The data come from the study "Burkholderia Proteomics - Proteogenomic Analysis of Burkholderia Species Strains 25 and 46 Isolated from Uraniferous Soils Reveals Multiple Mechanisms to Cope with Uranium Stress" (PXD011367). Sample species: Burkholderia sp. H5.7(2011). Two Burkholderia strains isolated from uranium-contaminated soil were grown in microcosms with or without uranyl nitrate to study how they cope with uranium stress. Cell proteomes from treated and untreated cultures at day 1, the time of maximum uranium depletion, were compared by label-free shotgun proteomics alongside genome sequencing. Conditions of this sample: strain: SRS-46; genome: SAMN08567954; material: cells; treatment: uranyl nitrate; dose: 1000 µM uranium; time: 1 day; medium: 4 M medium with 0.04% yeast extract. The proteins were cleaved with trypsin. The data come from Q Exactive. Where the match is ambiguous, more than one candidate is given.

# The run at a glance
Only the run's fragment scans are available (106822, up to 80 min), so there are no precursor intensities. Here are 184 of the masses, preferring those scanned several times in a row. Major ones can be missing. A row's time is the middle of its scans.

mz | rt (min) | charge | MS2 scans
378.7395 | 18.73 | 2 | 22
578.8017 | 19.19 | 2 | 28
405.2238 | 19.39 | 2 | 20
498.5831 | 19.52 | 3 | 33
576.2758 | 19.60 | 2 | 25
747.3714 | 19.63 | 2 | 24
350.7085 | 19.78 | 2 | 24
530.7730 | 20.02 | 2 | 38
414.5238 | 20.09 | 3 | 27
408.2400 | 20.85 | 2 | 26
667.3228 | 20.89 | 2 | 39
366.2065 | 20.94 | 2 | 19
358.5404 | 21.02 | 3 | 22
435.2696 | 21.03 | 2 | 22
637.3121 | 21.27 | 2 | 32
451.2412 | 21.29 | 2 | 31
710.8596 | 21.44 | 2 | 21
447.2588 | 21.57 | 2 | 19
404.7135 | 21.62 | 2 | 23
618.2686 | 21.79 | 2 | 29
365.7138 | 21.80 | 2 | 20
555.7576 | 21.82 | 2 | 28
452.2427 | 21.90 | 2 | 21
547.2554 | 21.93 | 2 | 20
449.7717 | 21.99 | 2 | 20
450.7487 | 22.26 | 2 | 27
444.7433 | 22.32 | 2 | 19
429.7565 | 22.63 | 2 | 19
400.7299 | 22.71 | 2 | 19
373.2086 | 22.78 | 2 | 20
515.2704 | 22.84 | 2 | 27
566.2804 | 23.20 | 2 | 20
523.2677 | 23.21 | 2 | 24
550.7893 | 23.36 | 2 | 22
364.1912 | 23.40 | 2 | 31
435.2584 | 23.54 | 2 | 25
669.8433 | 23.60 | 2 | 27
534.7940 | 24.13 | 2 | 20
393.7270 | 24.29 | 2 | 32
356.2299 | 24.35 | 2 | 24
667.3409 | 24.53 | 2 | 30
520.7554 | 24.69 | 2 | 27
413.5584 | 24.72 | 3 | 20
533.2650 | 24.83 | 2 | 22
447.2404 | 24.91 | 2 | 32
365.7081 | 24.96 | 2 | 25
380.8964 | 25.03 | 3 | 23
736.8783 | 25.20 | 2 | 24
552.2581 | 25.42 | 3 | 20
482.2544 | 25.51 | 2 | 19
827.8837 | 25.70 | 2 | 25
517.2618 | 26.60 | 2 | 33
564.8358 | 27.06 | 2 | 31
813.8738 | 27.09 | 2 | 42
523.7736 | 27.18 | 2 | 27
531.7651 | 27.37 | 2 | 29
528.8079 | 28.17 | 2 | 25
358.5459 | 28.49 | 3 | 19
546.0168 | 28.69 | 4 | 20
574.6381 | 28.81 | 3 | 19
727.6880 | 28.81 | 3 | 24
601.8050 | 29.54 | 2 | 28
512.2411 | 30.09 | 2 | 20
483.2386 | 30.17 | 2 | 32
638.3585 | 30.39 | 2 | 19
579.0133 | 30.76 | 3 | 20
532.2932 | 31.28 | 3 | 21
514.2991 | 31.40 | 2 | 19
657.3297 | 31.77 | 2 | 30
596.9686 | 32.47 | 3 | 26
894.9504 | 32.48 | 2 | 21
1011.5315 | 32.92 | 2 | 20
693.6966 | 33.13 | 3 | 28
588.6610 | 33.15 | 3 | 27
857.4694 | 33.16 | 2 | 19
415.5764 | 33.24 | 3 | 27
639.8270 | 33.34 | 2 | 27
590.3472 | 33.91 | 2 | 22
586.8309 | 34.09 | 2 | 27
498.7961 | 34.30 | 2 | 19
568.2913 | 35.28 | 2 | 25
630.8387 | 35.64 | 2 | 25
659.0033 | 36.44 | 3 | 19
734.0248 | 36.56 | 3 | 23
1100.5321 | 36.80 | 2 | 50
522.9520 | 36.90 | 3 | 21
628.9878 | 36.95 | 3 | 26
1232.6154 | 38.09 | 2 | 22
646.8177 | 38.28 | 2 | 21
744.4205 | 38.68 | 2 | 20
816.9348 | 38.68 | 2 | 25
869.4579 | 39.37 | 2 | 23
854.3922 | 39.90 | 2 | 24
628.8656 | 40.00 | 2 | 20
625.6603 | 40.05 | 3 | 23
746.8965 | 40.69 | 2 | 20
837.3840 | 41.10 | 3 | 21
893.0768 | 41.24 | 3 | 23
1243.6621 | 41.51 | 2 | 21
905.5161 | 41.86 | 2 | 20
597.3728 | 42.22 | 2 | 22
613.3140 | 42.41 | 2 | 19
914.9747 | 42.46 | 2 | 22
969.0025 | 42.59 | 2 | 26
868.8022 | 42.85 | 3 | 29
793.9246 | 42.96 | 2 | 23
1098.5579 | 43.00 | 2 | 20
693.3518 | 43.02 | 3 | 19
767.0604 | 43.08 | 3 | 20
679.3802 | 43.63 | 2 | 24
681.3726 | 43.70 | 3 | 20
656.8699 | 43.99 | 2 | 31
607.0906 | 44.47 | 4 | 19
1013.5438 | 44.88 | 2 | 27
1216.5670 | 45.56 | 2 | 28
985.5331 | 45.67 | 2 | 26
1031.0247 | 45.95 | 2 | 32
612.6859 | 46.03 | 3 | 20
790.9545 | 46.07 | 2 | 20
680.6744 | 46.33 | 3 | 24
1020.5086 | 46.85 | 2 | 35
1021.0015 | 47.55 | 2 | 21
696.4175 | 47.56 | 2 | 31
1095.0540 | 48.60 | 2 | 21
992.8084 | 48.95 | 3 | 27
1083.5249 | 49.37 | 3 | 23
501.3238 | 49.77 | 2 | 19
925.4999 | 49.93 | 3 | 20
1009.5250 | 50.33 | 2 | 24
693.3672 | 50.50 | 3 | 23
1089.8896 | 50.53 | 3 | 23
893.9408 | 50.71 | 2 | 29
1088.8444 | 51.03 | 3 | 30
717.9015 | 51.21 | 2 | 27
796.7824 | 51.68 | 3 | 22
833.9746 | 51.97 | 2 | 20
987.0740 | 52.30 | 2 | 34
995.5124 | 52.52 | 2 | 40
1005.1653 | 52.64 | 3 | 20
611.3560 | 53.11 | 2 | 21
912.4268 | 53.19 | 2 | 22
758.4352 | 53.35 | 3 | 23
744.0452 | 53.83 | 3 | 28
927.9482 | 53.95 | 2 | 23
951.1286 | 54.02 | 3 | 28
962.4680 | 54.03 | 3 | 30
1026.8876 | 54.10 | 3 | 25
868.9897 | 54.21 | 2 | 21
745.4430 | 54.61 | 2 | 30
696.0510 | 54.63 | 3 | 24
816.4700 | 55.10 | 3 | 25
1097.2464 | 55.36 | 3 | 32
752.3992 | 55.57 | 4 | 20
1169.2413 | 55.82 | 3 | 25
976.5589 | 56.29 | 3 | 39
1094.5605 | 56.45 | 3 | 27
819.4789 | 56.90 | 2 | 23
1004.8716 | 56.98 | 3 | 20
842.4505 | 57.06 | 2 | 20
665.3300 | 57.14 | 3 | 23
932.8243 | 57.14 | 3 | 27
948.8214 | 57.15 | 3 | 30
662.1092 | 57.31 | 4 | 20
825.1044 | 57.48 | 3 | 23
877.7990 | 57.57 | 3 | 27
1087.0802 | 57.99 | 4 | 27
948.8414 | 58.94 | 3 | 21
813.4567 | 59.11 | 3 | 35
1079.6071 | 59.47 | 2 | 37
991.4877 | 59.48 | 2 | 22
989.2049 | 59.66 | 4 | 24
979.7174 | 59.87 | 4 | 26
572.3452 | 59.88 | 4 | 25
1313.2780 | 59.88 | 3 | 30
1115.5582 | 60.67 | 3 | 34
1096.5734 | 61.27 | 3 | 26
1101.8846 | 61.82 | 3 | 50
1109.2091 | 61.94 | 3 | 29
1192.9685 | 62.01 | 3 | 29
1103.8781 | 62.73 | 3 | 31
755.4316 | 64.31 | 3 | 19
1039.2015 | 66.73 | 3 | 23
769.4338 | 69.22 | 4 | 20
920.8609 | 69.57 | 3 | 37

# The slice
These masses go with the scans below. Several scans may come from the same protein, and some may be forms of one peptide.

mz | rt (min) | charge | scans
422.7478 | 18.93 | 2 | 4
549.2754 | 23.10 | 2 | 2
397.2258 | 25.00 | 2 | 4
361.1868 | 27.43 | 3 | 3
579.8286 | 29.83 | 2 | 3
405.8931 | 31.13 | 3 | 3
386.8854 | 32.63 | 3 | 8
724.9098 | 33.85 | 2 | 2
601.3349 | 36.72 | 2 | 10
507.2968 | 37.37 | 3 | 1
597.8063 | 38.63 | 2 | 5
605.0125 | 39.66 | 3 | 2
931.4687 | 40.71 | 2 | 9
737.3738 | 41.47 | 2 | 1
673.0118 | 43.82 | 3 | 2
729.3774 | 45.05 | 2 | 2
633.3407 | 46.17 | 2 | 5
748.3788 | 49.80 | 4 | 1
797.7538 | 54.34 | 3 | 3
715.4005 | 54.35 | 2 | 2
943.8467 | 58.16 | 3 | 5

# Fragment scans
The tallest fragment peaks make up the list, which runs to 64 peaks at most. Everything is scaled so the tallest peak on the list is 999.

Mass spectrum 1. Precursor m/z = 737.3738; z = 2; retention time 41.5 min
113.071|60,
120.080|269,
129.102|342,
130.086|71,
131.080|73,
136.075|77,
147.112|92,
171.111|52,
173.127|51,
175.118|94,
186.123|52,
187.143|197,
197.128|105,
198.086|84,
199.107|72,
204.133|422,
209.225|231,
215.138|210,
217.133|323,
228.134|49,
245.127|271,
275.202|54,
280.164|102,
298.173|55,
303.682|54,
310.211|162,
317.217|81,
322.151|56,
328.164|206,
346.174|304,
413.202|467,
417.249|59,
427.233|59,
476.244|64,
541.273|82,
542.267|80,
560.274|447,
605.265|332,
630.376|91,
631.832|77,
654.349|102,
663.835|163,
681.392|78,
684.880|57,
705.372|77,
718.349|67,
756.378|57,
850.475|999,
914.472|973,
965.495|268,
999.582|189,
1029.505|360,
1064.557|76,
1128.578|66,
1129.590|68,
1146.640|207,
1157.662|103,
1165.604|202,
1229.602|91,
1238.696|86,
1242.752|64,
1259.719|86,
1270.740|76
Ion assignments: y1 +R (175.118) | y2 +M[Oxidation] (322.151) | y5 +GPE (605.265) | y6 +L (718.349) | y8 +PV (914.472) | y9 +D (1029.505) | y10 +V (1128.578) | y11 +T (1229.602) | y12 2+ +P (663.835) | b2 +FP (245.127) | b3 +T (346.174) | b5 +VD (560.274) | b7 +PV (756.378) | y5-CH4SO (541.273) | y6-CH4SO (654.349) | y8-CH4SO (850.475) | y9-CH4SO (965.495) | y12-CH4SO 2+ (631.832) | b3-H2O (328.164) | b4-H2O (427.233) | b5-H2O (542.267) | a2 (217.133) | parent-CH4SO 2+ (705.372) | LG internal (171.111) | PV internal (197.128) | PT internal (199.107) | PTV-H2O internal (280.164) | PTV internal (298.173) | PVL internal (310.211) | PTVD internal (413.202) | immonium F (120.080) | y10 M+1 (1129.590)
Interpretation: FPTVDPVLGPEM[Oxidation]R
P(correct): 99%
Probable second peptide in the scan: ITIFSSRPGVVIGK, charge 2, m/z 737.44; its peaks: y1 (147.112) | y2 (204.133) | b2 (215.138) | y3 (317.217) | y10 (999.582) | b11 (1157.662) | b12 (1270.740)

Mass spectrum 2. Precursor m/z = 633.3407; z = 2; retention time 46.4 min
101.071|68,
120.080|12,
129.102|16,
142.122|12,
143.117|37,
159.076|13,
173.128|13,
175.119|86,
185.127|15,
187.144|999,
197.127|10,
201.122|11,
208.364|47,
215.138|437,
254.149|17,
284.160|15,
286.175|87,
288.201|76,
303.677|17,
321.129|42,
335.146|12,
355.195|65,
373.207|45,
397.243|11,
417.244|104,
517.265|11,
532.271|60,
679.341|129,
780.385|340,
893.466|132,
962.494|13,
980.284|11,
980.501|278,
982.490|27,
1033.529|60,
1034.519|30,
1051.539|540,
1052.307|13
Ion assignments: y1 +R (175.119) | y2 +L (288.201) | y3 +E (417.244) | y4 +D (532.271) | y5 +F (679.341) | y6 +T (780.385) | y7 +L (893.466) | y8 +S (980.501) | y9 +A (1051.539) | b2 +TL (215.138) | b3 +A (286.175) | b4 +S (373.207) | y8-H2O (962.494) | y9-H2O (1033.529) | y9-NH3 (1034.519) | y9-H2O 2+ (517.265) | b2-H2O (197.127) | b4-H2O (355.195) | a2 (187.144) | AS internal (159.076) | SL-CO internal (173.128) | LA internal (185.127) | SL internal (201.122) | immonium F (120.080)
Interpretation: TLASLTFDELR
P(correct): 99%

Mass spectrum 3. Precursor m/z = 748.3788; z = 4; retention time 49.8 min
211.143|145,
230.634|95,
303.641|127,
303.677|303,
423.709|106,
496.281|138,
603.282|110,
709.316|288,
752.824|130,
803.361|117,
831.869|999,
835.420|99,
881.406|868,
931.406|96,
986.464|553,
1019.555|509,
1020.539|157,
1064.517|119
Ion assignments: y3 2+ +RER (230.634) | y7 2+ (423.709) | y10 2+ +MID (603.282) | y12 2+ +PD (709.316) | y14 2+ +TS (803.361) | y15 2+ +G (831.869) | y16 2+ +V (881.406) | y18 2+ +PI (986.464) | y20 2+ +GV (1064.517) | b10 (1019.555) | PI internal (211.143)
Interpretation: LALDLEAHGVPIVGTSPDMIDAAEDRER
P(correct): 90%

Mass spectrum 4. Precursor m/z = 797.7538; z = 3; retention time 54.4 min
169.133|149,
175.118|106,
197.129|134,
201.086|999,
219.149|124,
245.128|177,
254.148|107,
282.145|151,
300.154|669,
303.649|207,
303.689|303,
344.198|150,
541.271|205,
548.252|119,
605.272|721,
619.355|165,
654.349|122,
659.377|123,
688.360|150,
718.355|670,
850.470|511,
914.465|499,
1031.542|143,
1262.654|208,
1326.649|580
Compared with scan 1, this peptide measures about 917.51 Da heavier. Shared peaks include that scan's y1, y5, y6 and y8.
Ion assignments: y1 +R (175.118) | y4 +PEM[Oxidation] (548.252) | y5 +G (605.272) | y6 +L (718.355) | y8 +PV (914.465) | y12 (1326.649) | b2 +EA (201.086) | b3 +V (300.154) | y5-CH4SO (541.271) | y6-CH4SO (654.349) | y8-CH4SO (850.470) | b3-H2O (282.145) | PV-CO internal (169.133) | PV internal (197.129) | FP internal (245.128) | VFP internal (344.198) | PFVKF internal (619.355)
Interpretation: EAVFPFVKFPTVDPVLGPEM[Oxidation]R
P(correct): 90%

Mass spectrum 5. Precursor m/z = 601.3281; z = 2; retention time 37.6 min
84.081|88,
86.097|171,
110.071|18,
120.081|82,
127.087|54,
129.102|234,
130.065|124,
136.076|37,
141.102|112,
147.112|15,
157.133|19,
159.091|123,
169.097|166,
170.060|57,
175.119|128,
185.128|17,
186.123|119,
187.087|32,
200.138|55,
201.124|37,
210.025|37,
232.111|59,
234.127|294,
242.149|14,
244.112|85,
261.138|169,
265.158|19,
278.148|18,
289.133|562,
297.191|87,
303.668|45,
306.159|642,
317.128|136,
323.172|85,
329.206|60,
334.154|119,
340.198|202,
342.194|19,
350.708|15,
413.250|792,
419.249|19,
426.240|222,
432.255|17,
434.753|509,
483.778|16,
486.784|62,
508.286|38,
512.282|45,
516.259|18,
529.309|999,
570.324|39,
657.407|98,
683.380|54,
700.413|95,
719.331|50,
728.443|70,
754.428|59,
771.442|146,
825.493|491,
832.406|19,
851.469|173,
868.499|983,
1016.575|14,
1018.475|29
Ion assignments: y1 +R (175.119) | y4 +ASV (432.255) | y5 +P (529.309) | y5 2+ (265.158) | y6 +K[Carbamyl] (700.413) | y6 2+ (350.708) | y7 +A (771.442) | y8 +P (868.499) | y8 2+ (434.753) | y9 2+ +F (508.286) | b2 +WF (334.154) | y5-NH3 (512.282) | y6-NH3 (683.380) | y6-NH3 2+ (342.194) | y8-NH3 (851.469) | y8-NH3 2+ (426.240) | a2 (306.159) | PA-CO internal (141.102) | PA internal (169.097) | PAK[Carbamyl] internal (340.198) | immonium F (120.081) | immonium W (159.091)
Interpretation: WFPAK[Carbamyl]PASVR
P(correct): 90%

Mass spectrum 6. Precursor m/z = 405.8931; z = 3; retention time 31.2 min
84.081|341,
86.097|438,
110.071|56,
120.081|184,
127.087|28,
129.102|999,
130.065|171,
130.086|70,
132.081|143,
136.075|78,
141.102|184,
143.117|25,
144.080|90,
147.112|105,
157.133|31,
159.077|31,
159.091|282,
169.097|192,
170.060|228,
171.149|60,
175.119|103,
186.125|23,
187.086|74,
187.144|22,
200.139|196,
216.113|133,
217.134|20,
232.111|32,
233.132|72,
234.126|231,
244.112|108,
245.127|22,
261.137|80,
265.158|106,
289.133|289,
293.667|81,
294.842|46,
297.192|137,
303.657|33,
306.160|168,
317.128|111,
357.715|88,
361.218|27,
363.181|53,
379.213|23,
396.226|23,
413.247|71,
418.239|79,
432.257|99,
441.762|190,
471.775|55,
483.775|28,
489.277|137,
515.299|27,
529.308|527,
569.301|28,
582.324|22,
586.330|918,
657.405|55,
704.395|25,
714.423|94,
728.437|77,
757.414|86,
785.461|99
Ion assignments: y1 +R (175.119) | y3 +SV (361.218) | y4 +A (432.257) | y5 +P (529.308) | y5 2+ (265.158) | y6 +K[Carbamidomethyl] (714.423) | y6 2+ (357.715) | y7 +A (785.461) | y8 2+ +P (441.762) | y8 3+ (294.842) | y9 2+ +F (515.299) | a2 (306.160) | immonium F (120.081) | immonium W (159.091)
Interpretation: WFPAK[Carbamidomethyl]PASVR
P(correct): 40%

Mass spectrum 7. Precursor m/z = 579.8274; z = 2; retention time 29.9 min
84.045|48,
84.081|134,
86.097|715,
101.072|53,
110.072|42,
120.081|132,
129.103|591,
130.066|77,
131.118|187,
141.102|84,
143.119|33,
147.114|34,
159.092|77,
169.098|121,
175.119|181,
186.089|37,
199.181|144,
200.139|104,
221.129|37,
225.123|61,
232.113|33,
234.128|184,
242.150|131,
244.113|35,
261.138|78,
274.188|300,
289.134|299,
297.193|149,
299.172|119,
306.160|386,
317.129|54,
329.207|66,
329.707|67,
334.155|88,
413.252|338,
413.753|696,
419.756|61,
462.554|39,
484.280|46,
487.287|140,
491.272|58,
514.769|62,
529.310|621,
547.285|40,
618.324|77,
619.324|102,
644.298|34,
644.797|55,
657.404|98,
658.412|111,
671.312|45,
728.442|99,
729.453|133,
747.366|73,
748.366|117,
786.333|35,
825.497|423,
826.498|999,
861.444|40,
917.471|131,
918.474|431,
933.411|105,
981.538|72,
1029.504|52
Relative to scan 5, the neutral mass is about 43.00 Da lighter. The peaks in common include scan 5's b2, y1 and y5. Moved by the same mass, divided by the ion's charge: that scan's y6 to 657.404, y6 2+ to 329.207, y7 to 728.442, y8 to 825.497, y8 2+ to 413.252.
Ion assignments: y1 +R (175.119) | y2 +V (274.188) | y5 +PAS (529.310) | y6 +K (657.404) | y6 2+ (329.207) | y7 +A (728.442) | y8 +P (825.497) | y8 2+ (413.252) | b2 +WF (334.155) | a2 (306.160) | PAK internal (297.193) | immonium K-NH3 (84.081) | immonium F (120.081) | immonium W (159.092)
Interpretation: WFPAKPASVR
P(correct): 99%
Probable second peptide in the scan: IQGLEASADVR, charge 2, m/z 579.81; its peaks: b2 (242.150) | b3 (299.172) | y5 (547.285) | y6 (618.324) | y7 (747.366) | y9 (917.471)

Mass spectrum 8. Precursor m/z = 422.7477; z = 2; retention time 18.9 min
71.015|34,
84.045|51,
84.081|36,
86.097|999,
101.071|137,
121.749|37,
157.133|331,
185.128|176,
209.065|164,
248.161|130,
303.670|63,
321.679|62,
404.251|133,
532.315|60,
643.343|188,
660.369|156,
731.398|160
Ion assignments: y2 +TK (248.161) | y4 +GV (404.251) | y5 +Q (532.315) | y6 +Q (660.369) | y7 +A (731.398) | b2 +LA (185.128) | y6-NH3 (643.343) | y6-H2O 2+ (321.679) | a2 (157.133) | immonium Q-NH3 (84.045) | immonium K-NH3 (84.081) | immonium L/I (86.097) | immonium Q (101.071)
Interpretation: LAQQGVTK
P(correct): 99%

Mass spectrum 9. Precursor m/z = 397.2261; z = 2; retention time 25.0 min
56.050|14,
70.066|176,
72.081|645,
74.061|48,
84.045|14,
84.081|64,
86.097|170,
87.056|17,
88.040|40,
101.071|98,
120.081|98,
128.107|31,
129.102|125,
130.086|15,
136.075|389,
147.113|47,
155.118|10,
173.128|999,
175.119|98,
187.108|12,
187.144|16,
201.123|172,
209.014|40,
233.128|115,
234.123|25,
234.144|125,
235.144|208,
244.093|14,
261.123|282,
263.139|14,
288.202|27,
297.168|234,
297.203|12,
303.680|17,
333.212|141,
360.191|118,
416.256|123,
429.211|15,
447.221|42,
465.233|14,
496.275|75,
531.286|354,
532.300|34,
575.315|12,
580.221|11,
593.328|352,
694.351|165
Ion assignments: y1 +K (147.113) | y2 +S (234.144) | y3 +V (333.212) | y4 +Y (496.275) | y5 +P (593.328) | y5 2+ (297.168) | b2 +TV (201.123) | y1-H2O (129.102) | y1-NH3 (130.086) | y5-H2O (575.315) | a1 (74.061) | a2 (173.128) | VS internal (187.108) | PY-CO internal (233.128) | YV-CO internal (235.144) | PY internal (261.123) | YV internal (263.139) | VPY internal (360.191) | PYVS internal (447.221) | immonium P (70.066) | immonium V (72.081) | immonium K-NH3 (84.081) | immonium Y (136.075)
Interpretation: TVPYVSK
P(correct): 98%

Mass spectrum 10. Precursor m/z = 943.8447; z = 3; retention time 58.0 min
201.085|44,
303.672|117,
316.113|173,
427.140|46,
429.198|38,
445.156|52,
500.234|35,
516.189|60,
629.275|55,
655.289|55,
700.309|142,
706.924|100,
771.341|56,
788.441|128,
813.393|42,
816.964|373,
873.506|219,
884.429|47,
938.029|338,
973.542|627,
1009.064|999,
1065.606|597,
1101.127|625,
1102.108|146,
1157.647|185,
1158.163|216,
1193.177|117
Ion assignments: y13 2+ (706.924) | y14 2+ +Y (788.441) | y15 2+ +G (816.964) | y16 2+ +I (873.506) | y17 2+ +E (938.029) | y18 2+ +A (973.542) | y19 2+ +A (1009.064) | y20 2+ +L (1065.606) | y21 2+ +A (1101.127) | y22 2+ +L (1157.647) | y23 2+ +A (1193.177) | b2 +AE (201.085) | b3 +D (316.113) | b4 +E (445.156) | b5 +A (516.189) | b6 +L (629.275) | b7 +A (700.309) | b8 +L (813.393) | b9 +A (884.429) | b4-H2O (427.140) | DEAL internal (429.198)
Interpretation: AEDEALALAAEIGYPLVVRPSYVLGGR
P(correct): 99%

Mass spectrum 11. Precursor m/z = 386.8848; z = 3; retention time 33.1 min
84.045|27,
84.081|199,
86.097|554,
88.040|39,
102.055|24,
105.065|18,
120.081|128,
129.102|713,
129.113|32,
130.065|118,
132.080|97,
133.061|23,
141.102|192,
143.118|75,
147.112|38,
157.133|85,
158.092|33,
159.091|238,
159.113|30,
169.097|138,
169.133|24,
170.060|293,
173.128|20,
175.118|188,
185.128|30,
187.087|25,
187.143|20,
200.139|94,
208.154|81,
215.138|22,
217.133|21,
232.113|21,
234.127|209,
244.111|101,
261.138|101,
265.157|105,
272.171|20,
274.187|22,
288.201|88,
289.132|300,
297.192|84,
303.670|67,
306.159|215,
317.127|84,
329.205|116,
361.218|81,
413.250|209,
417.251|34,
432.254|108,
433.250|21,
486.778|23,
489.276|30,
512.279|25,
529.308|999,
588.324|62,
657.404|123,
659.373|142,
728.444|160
The same neutral mass as scan 7, at another charge, but 3 min later. Shared peaks include that scan's y1, y2, y5, y6, y6 2+, y7 and y8 2+.
Ion assignments: y1 +R (175.118) | y2 +V (274.187) | y3 +S (361.218) | y4 +A (432.254) | y5 +P (529.308) | y5 2+ (265.157) | y6 +K (657.404) | y6 2+ (329.205) | y7 +A (728.444) | y8 2+ +P (413.250) | y9 2+ +F (486.778) | y1-NH3 (158.092) | y5-NH3 (512.279) | a2 (306.159) | PAK internal (297.192) | immonium K-NH3 (84.081) | immonium F (120.081) | immonium R (129.113) | immonium W (159.091)
Interpretation: WFPAKPASVR
P(correct): 99%

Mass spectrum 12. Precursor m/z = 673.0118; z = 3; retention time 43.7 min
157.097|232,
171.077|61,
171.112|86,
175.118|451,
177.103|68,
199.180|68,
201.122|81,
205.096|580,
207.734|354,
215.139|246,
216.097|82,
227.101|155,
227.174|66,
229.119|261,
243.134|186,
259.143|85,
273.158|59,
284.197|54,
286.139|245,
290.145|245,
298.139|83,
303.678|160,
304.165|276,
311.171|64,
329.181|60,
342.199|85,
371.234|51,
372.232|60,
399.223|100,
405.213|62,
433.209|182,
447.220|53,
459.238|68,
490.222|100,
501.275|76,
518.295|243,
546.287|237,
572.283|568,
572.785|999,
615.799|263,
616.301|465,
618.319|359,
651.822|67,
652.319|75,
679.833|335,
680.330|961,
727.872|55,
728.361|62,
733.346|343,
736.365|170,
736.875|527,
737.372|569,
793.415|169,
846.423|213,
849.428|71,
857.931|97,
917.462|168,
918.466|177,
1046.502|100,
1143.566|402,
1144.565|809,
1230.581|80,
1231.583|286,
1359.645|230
Ion assignments: y1 +R (175.118) | y2 +D (290.145) | y4 +AE (490.222) | y5 +K (618.319) | y6 +D (733.346) | y7 +I (846.423) | y8 +A (917.462) | y8 2+ (459.238) | y9 +E (1046.502) | y10 +P (1143.566) | y10 2+ (572.283) | y11 +S (1230.581) | y11 2+ (615.799) | y13 2+ +GA (679.833) | y14 2+ +I (736.365) | b2 +FG (205.096) | b3 +V (304.165) | b4 +E (433.209) | b5 +L (546.287) | y14-NH3 2+ (727.872) | a2 (177.103) | a4 (405.213) | a5 (518.295) | GAS internal (216.097) | LIG internal (284.197) | GVE internal (286.139) | PEA internal (298.139) | KAE-H2O internal (311.171) | KAE internal (329.181) | VEL internal (342.199) | GVEL internal (399.223) | y8 M+1 (918.466)
Interpretation: FGVELIGASPEAIDKAEDR
P(correct): 99%

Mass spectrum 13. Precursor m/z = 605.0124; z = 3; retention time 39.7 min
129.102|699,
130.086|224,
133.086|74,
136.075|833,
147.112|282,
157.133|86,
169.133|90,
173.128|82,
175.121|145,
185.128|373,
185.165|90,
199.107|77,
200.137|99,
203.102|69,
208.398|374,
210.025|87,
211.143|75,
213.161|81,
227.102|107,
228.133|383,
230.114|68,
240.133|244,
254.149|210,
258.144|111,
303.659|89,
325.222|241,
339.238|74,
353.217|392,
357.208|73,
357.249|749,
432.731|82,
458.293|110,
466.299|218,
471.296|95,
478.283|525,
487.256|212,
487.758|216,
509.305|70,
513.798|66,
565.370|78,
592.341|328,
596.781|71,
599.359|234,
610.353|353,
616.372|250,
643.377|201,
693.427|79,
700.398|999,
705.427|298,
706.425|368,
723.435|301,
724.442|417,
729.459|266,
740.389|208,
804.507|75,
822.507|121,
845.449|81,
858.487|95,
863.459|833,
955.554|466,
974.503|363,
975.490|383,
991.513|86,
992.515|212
Ion assignments: y1 +K (147.112) | y3 +PL (357.249) | y4 +T (458.293) | y6 +GQ (643.377) | y7 +G (700.398) | y8 +Y (863.459) | y9 +Q (991.513) | b2 +EK (258.144) | b6 (610.353) | b7 +I (723.435) | b8 +V (822.507) | y1-H2O (129.102) | y1-NH3 (130.086) | y3-H2O (339.238) | y8-H2O (845.449) | y9-NH3 (974.503) | y9-H2O 2+ (487.256) | b2-H2O (240.133) | b6-H2O (592.341) | b7-H2O (705.427) | b7-H2O 2+ (353.217) | b8-H2O (804.507) | VI-CO internal (185.165) | TP internal (199.107) | VQ-CO internal (200.137) | PL internal (211.143) | VI internal (213.161) | VQ internal (228.133) | QT internal (230.114) | PVG internal (254.149) | KPV internal (325.222) | PVGVI internal (466.299) | PVGVIV internal (565.370) | immonium Y (136.075) | y9-H2O 2+ M+1 (487.758)
Interpretation: EKPVGVIVQYGGQTPLK
P(correct): 99%

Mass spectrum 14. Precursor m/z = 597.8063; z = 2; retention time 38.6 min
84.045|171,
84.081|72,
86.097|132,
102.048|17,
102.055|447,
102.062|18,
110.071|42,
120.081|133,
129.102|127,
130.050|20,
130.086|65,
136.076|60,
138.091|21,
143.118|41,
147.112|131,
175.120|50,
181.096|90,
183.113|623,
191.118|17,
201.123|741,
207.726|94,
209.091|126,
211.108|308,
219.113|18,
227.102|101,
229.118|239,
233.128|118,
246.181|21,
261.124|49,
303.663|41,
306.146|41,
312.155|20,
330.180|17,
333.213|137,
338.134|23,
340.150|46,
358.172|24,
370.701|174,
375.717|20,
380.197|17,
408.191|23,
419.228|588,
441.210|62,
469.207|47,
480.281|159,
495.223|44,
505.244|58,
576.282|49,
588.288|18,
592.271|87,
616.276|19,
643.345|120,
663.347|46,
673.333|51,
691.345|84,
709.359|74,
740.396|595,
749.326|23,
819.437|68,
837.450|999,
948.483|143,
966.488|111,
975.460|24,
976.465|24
Ion assignments: y1 +K (147.112) | y2 +V (246.181) | y3 +S (333.213) | y4 +F (480.281) | y5 +Y (643.345) | y6 +P (740.396) | y6 2+ (370.701) | y7 +P (837.450) | y7 2+ (419.228) | y8 +E (966.488) | b2 +EV (229.118) | y1-H2O (129.102) | y1-NH3 (130.086) | y7-H2O (819.437) | y8-H2O (948.483) | b2-H2O (211.108) | b3-H2O (340.150) | a1 (102.055) | a2 (201.123) | EP-H2O internal (209.091) | EP internal (227.102) | PY-CO internal (233.128) | PY internal (261.124) | PYF internal (408.191) | PYFS internal (495.223) | PPYF internal (505.244) | PPYFS internal (592.271) | PPYFSV internal (691.345) | immonium E-H2O (84.045) | immonium K-NH3 (84.081) | immonium F (120.081) | immonium Y (136.076)
Interpretation: EVEPPYFSVK
P(correct): 99%

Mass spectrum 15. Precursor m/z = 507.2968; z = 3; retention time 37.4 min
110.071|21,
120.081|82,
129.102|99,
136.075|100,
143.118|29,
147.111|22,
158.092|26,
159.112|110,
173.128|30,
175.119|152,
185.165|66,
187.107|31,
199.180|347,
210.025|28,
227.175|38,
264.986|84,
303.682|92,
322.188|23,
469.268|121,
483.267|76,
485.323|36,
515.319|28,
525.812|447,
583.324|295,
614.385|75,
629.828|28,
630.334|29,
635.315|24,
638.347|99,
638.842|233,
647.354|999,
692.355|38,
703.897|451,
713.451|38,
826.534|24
Ion assignments: y1 +R (175.119) | y4 +PPN (483.267) | y8 2+ (469.268) | y9 2+ +L (525.812) | y10 2+ +D (583.324) | y11 2+ +Q (647.354) | y12 2+ +L (703.897) | b2 +LL (227.175) | y1-NH3 (158.092) | y11-H2O 2+ (638.347) | y11-NH3 2+ (638.842) | a2 (199.180)
Interpretation: LLQDLGLRQPPNR
P(correct): 99%

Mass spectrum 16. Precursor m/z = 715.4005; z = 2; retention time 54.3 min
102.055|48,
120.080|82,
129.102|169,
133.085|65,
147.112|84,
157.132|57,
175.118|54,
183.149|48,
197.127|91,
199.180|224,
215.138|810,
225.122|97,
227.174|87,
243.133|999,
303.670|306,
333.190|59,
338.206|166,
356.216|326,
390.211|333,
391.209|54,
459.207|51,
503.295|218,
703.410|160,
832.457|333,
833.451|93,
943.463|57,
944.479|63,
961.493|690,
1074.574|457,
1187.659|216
Ion assignments: y1 +K (147.112) | y2 +W (333.190) | y3 +G (390.211) | y4 +L (503.295) | y6 +SL (703.410) | y7 +E (832.457) | y8 +E (961.493) | y9 +I (1074.574) | y10 +L (1187.659) | b2 +EL (243.133) | b3 +L (356.216) | y1-H2O (129.102) | b2-H2O (225.122) | b3-H2O (338.206) | a1 (102.055) | a2 (215.138) | LL-CO internal (199.180) | LL internal (227.174) | IEES internal (459.207)
Interpretation: ELLIEESLLGWK
P(correct): 99%

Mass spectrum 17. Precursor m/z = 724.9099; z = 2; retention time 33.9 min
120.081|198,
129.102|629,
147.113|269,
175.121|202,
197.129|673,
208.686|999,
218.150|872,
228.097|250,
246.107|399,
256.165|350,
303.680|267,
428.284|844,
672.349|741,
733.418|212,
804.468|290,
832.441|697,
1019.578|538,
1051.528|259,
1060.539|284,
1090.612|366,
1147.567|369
Ion assignments: y1 +K (147.113) | y2 +A (218.150) | y4 +PI (428.284) | y7 +TGF (733.418) | y8 +A (804.468) | y10 +SK (1019.578) | y11 +A (1090.612) | b3 +SSA (246.107) | y1-H2O (129.102) | b3-H2O (228.097) | ALA internal (256.165) | immonium F (120.081)
Interpretation: SSALASKATGFPIAK
P(correct): 99%

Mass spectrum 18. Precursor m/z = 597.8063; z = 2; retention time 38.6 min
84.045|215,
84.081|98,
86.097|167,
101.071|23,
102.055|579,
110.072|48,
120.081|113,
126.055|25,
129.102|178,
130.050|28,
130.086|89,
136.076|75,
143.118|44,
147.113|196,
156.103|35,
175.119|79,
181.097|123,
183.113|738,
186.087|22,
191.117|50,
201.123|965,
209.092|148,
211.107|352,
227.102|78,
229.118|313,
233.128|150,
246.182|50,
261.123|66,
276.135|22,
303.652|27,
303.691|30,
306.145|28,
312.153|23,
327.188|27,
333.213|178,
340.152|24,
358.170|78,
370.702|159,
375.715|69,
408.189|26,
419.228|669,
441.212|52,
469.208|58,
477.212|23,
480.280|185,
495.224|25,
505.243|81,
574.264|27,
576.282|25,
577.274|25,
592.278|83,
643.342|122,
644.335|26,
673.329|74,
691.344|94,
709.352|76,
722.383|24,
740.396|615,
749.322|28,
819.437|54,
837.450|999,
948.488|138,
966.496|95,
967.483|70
Same precursor as scan 14 and at about the same time. Recurring here: scan 14's y3, y4, y5, y6, y6 2+, y7, y7 2+ and y8.
Ion assignments: y1 +K (147.113) | y2 +V (246.182) | y3 +S (333.213) | y4 +F (480.280) | y5 +Y (643.342) | y6 +P (740.396) | y6 2+ (370.702) | y7 +P (837.450) | y7 2+ (419.228) | y8 +E (966.496) | b2 +EV (229.118) | y1-H2O (129.102) | y1-NH3 (130.086) | y6-H2O (722.383) | y7-H2O (819.437) | y8-H2O (948.488) | b2-H2O (211.107) | b3-H2O (340.152) | a1 (102.055) | a2 (201.123) | EP-H2O internal (209.092) | EP internal (227.102) | PY-CO internal (233.128) | PY internal (261.123) | PYF internal (408.189) | PYFS internal (495.224) | PPYF internal (505.243) | PPYFS internal (592.278) | PPYFSV internal (691.344) | immonium E-H2O (84.045) | immonium K-NH3 (84.081) | immonium F (120.081) | immonium Y (136.076)
Interpretation: EVEPPYFSVK
P(correct): 99%

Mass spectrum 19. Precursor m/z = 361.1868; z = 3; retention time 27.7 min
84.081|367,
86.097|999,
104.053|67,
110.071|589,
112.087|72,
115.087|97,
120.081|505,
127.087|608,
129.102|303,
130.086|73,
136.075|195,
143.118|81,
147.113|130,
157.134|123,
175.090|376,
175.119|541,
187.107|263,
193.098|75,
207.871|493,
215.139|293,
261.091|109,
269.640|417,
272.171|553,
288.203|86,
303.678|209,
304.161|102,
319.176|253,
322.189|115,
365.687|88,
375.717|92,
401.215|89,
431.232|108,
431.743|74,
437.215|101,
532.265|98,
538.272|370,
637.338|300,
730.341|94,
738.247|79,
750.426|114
Ion assignments: y1 +R (175.119) | y2 +P (272.171) | y3 +E (401.215) | y4 +H (538.272) | y4 2+ (269.640) | y5 +V (637.338) | y5 2+ (319.176) | y6 +I (750.426) | y6 2+ (375.717) | y7-H2O 2+ (431.232) | a2 (175.090) | ME internal (261.091) | immonium L/I (86.097) | immonium M (104.053) | immonium H (110.071) | immonium R-NH3 (112.087)
Interpretation: AMEIVHEPR
P(correct): 99%

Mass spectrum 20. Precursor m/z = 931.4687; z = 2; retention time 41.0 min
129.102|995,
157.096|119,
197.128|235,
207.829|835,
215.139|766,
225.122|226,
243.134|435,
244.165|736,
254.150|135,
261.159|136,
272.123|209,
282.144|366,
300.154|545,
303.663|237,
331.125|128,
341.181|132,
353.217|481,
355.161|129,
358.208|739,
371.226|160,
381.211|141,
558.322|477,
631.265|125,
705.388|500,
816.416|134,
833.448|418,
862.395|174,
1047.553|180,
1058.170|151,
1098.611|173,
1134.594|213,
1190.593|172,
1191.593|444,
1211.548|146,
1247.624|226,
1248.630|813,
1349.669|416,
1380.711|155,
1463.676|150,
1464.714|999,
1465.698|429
Ion assignments: y2 +PK (244.165) | y3 +N (358.208) | y5 +SI (558.322) | y6 +F (705.388) | y7 +Q (833.448) | y12 (1247.624) | b2 +EI (243.134) | b3 +G (300.154) | y1-H2O (129.102) | y3-NH3 (341.181) | y7-NH3 (816.416) | b2-H2O (225.122) | b3-H2O (282.144) | b4-H2O (381.211) | a2 (215.139) | GV internal (157.096) | GVD internal (272.123) | DTGG internal (331.125)
Interpretation: EIGVDTGGSNVQFSINPK
P(correct): 90%

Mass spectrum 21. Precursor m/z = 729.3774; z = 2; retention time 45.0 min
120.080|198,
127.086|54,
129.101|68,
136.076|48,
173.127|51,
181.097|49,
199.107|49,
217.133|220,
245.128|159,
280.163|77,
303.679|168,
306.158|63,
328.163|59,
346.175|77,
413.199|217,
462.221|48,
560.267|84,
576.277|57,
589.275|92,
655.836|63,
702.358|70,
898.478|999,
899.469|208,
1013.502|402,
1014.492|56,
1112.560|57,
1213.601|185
Relative to scan 1, this peptide measures about 15.99 Da lighter. The peaks in common include that scan's b2, b3 and b5. Shifted by that mass: scan 1's y2 to 306.158, y5 to 589.275, y6 to 702.358, y8 to 898.478, y9 to 1013.502.
Ion assignments: y2 +MR (306.158) | y5 +GPE (589.275) | y6 +L (702.358) | y8 +PV (898.478) | y9 +D (1013.502) | y10 +V (1112.560) | y11 +T (1213.601) | y12 2+ +P (655.836) | b2 +FP (245.128) | b3 +T (346.175) | b5 +VD (560.267) | b3-H2O (328.163) | a2 (217.133) | PT-H2O internal (181.097) | PT internal (199.107) | PTVD internal (413.199) | immonium F (120.080)
Interpretation: FPTVDPVLGPEMR
P(correct): 99%

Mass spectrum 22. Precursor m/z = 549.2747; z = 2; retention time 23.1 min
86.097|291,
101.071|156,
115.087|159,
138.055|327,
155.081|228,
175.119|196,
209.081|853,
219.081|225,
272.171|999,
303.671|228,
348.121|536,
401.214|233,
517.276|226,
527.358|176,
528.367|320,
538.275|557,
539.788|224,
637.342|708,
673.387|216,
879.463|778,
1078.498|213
Relative to scan 19, this peptide measures about 16.00 Da heavier. Recurring here: scan 19's y1, y2, y3, y4 and y5.
Ion assignments: y1 +R (175.119) | y2 +P (272.171) | y3 +E (401.214) | y4 +H (538.275) | y5 +V (637.342) | y7 +EI (879.463) | b2 +AM[Oxidation] (219.081) | b3 +E (348.121) | b2-CH4SO (155.081) | parent-CH4SO 2+ (517.276) | immonium L/I (86.097)
Interpretation: AM[Oxidation]EIVHEPR
P(correct): 99%

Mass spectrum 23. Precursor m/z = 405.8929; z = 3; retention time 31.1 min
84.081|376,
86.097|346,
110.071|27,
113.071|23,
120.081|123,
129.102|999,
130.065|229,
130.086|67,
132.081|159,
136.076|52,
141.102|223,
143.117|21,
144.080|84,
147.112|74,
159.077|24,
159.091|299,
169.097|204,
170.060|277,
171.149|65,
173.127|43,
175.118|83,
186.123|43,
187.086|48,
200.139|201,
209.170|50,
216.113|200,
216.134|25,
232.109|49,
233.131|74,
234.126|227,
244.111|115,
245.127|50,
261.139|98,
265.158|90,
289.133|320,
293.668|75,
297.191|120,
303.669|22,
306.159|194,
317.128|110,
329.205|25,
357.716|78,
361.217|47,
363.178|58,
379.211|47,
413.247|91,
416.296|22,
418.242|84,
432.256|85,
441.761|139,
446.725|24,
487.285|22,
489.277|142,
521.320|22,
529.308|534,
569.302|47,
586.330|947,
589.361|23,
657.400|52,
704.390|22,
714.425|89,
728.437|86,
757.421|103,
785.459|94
Ion assignments: y1 +R (175.118) | y3 +SV (361.217) | y4 +A (432.256) | y5 +P (529.308) | y5 2+ (265.158) | y6 +K[Carbamidomethyl] (714.425) | y6 2+ (357.716) | y7 +A (785.459) | y8 2+ +P (441.761) | a2 (306.159) | immonium F (120.081) | immonium W (159.091)
Interpretation: WFPAK[Carbamidomethyl]PASVR
P(correct): 35%

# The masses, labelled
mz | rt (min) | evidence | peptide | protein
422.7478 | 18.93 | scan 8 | LAQQGVTK | carB
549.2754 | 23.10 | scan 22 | AM[Oxidation]EIVHEPR | carB
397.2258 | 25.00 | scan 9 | TVPYVSK | carB
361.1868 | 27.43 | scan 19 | AMEIVHEPR | carB
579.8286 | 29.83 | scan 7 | WFPAKPASVR | DNA-binding protein (A0A118VFC0)
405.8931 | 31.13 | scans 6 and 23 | WFPAK[Carbamidomethyl]PASVR (only a guess) | DNA-binding protein (A0A118VFC0), if the peptide is right
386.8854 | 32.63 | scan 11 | WFPAKPASVR | DNA-binding protein (A0A118VFC0)
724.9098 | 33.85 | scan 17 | SSALASKATGFPIAK | carB
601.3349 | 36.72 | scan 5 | WFPAK[Carbamyl]PASVR | DNA-binding protein (A0A118VFC0)
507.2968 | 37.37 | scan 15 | LLQDLGLRQPPNR | carB
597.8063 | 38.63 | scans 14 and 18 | EVEPPYFSVK | carB
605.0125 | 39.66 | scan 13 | EKPVGVIVQYGGQTPLK | carB
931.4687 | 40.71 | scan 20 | EIGVDTGGSNVQFSINPK | carB
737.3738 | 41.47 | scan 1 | FPTVDPVLGPEM[Oxidation]R | carB
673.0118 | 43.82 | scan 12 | FGVELIGASPEAIDKAEDR | carB
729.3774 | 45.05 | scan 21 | FPTVDPVLGPEMR | carB
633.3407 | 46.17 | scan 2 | TLASLTFDELR | a variant or close relative of carB
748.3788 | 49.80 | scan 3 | LALDLEAHGVPIVGTSPDMIDAAEDRER | carB
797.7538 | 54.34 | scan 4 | EAVFPFVKFPTVDPVLGPEM[Oxidation]R | carB
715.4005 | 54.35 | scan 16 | ELLIEESLLGWK | carB
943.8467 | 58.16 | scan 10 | AEDEALALAAEIGYPLVVRPSYVLGGR | carB

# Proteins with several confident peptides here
- Scans 1, 2, 3, 4, 8, 9, 10, 12, 13, 14, 15, 16, 17, 18, 19, 20, 21 and 22: 15 peptides of Carbamoyl phosphate synthase large chain (carB, A0AB74DFV7, Burkholderia ubonensis) or of its close relatives.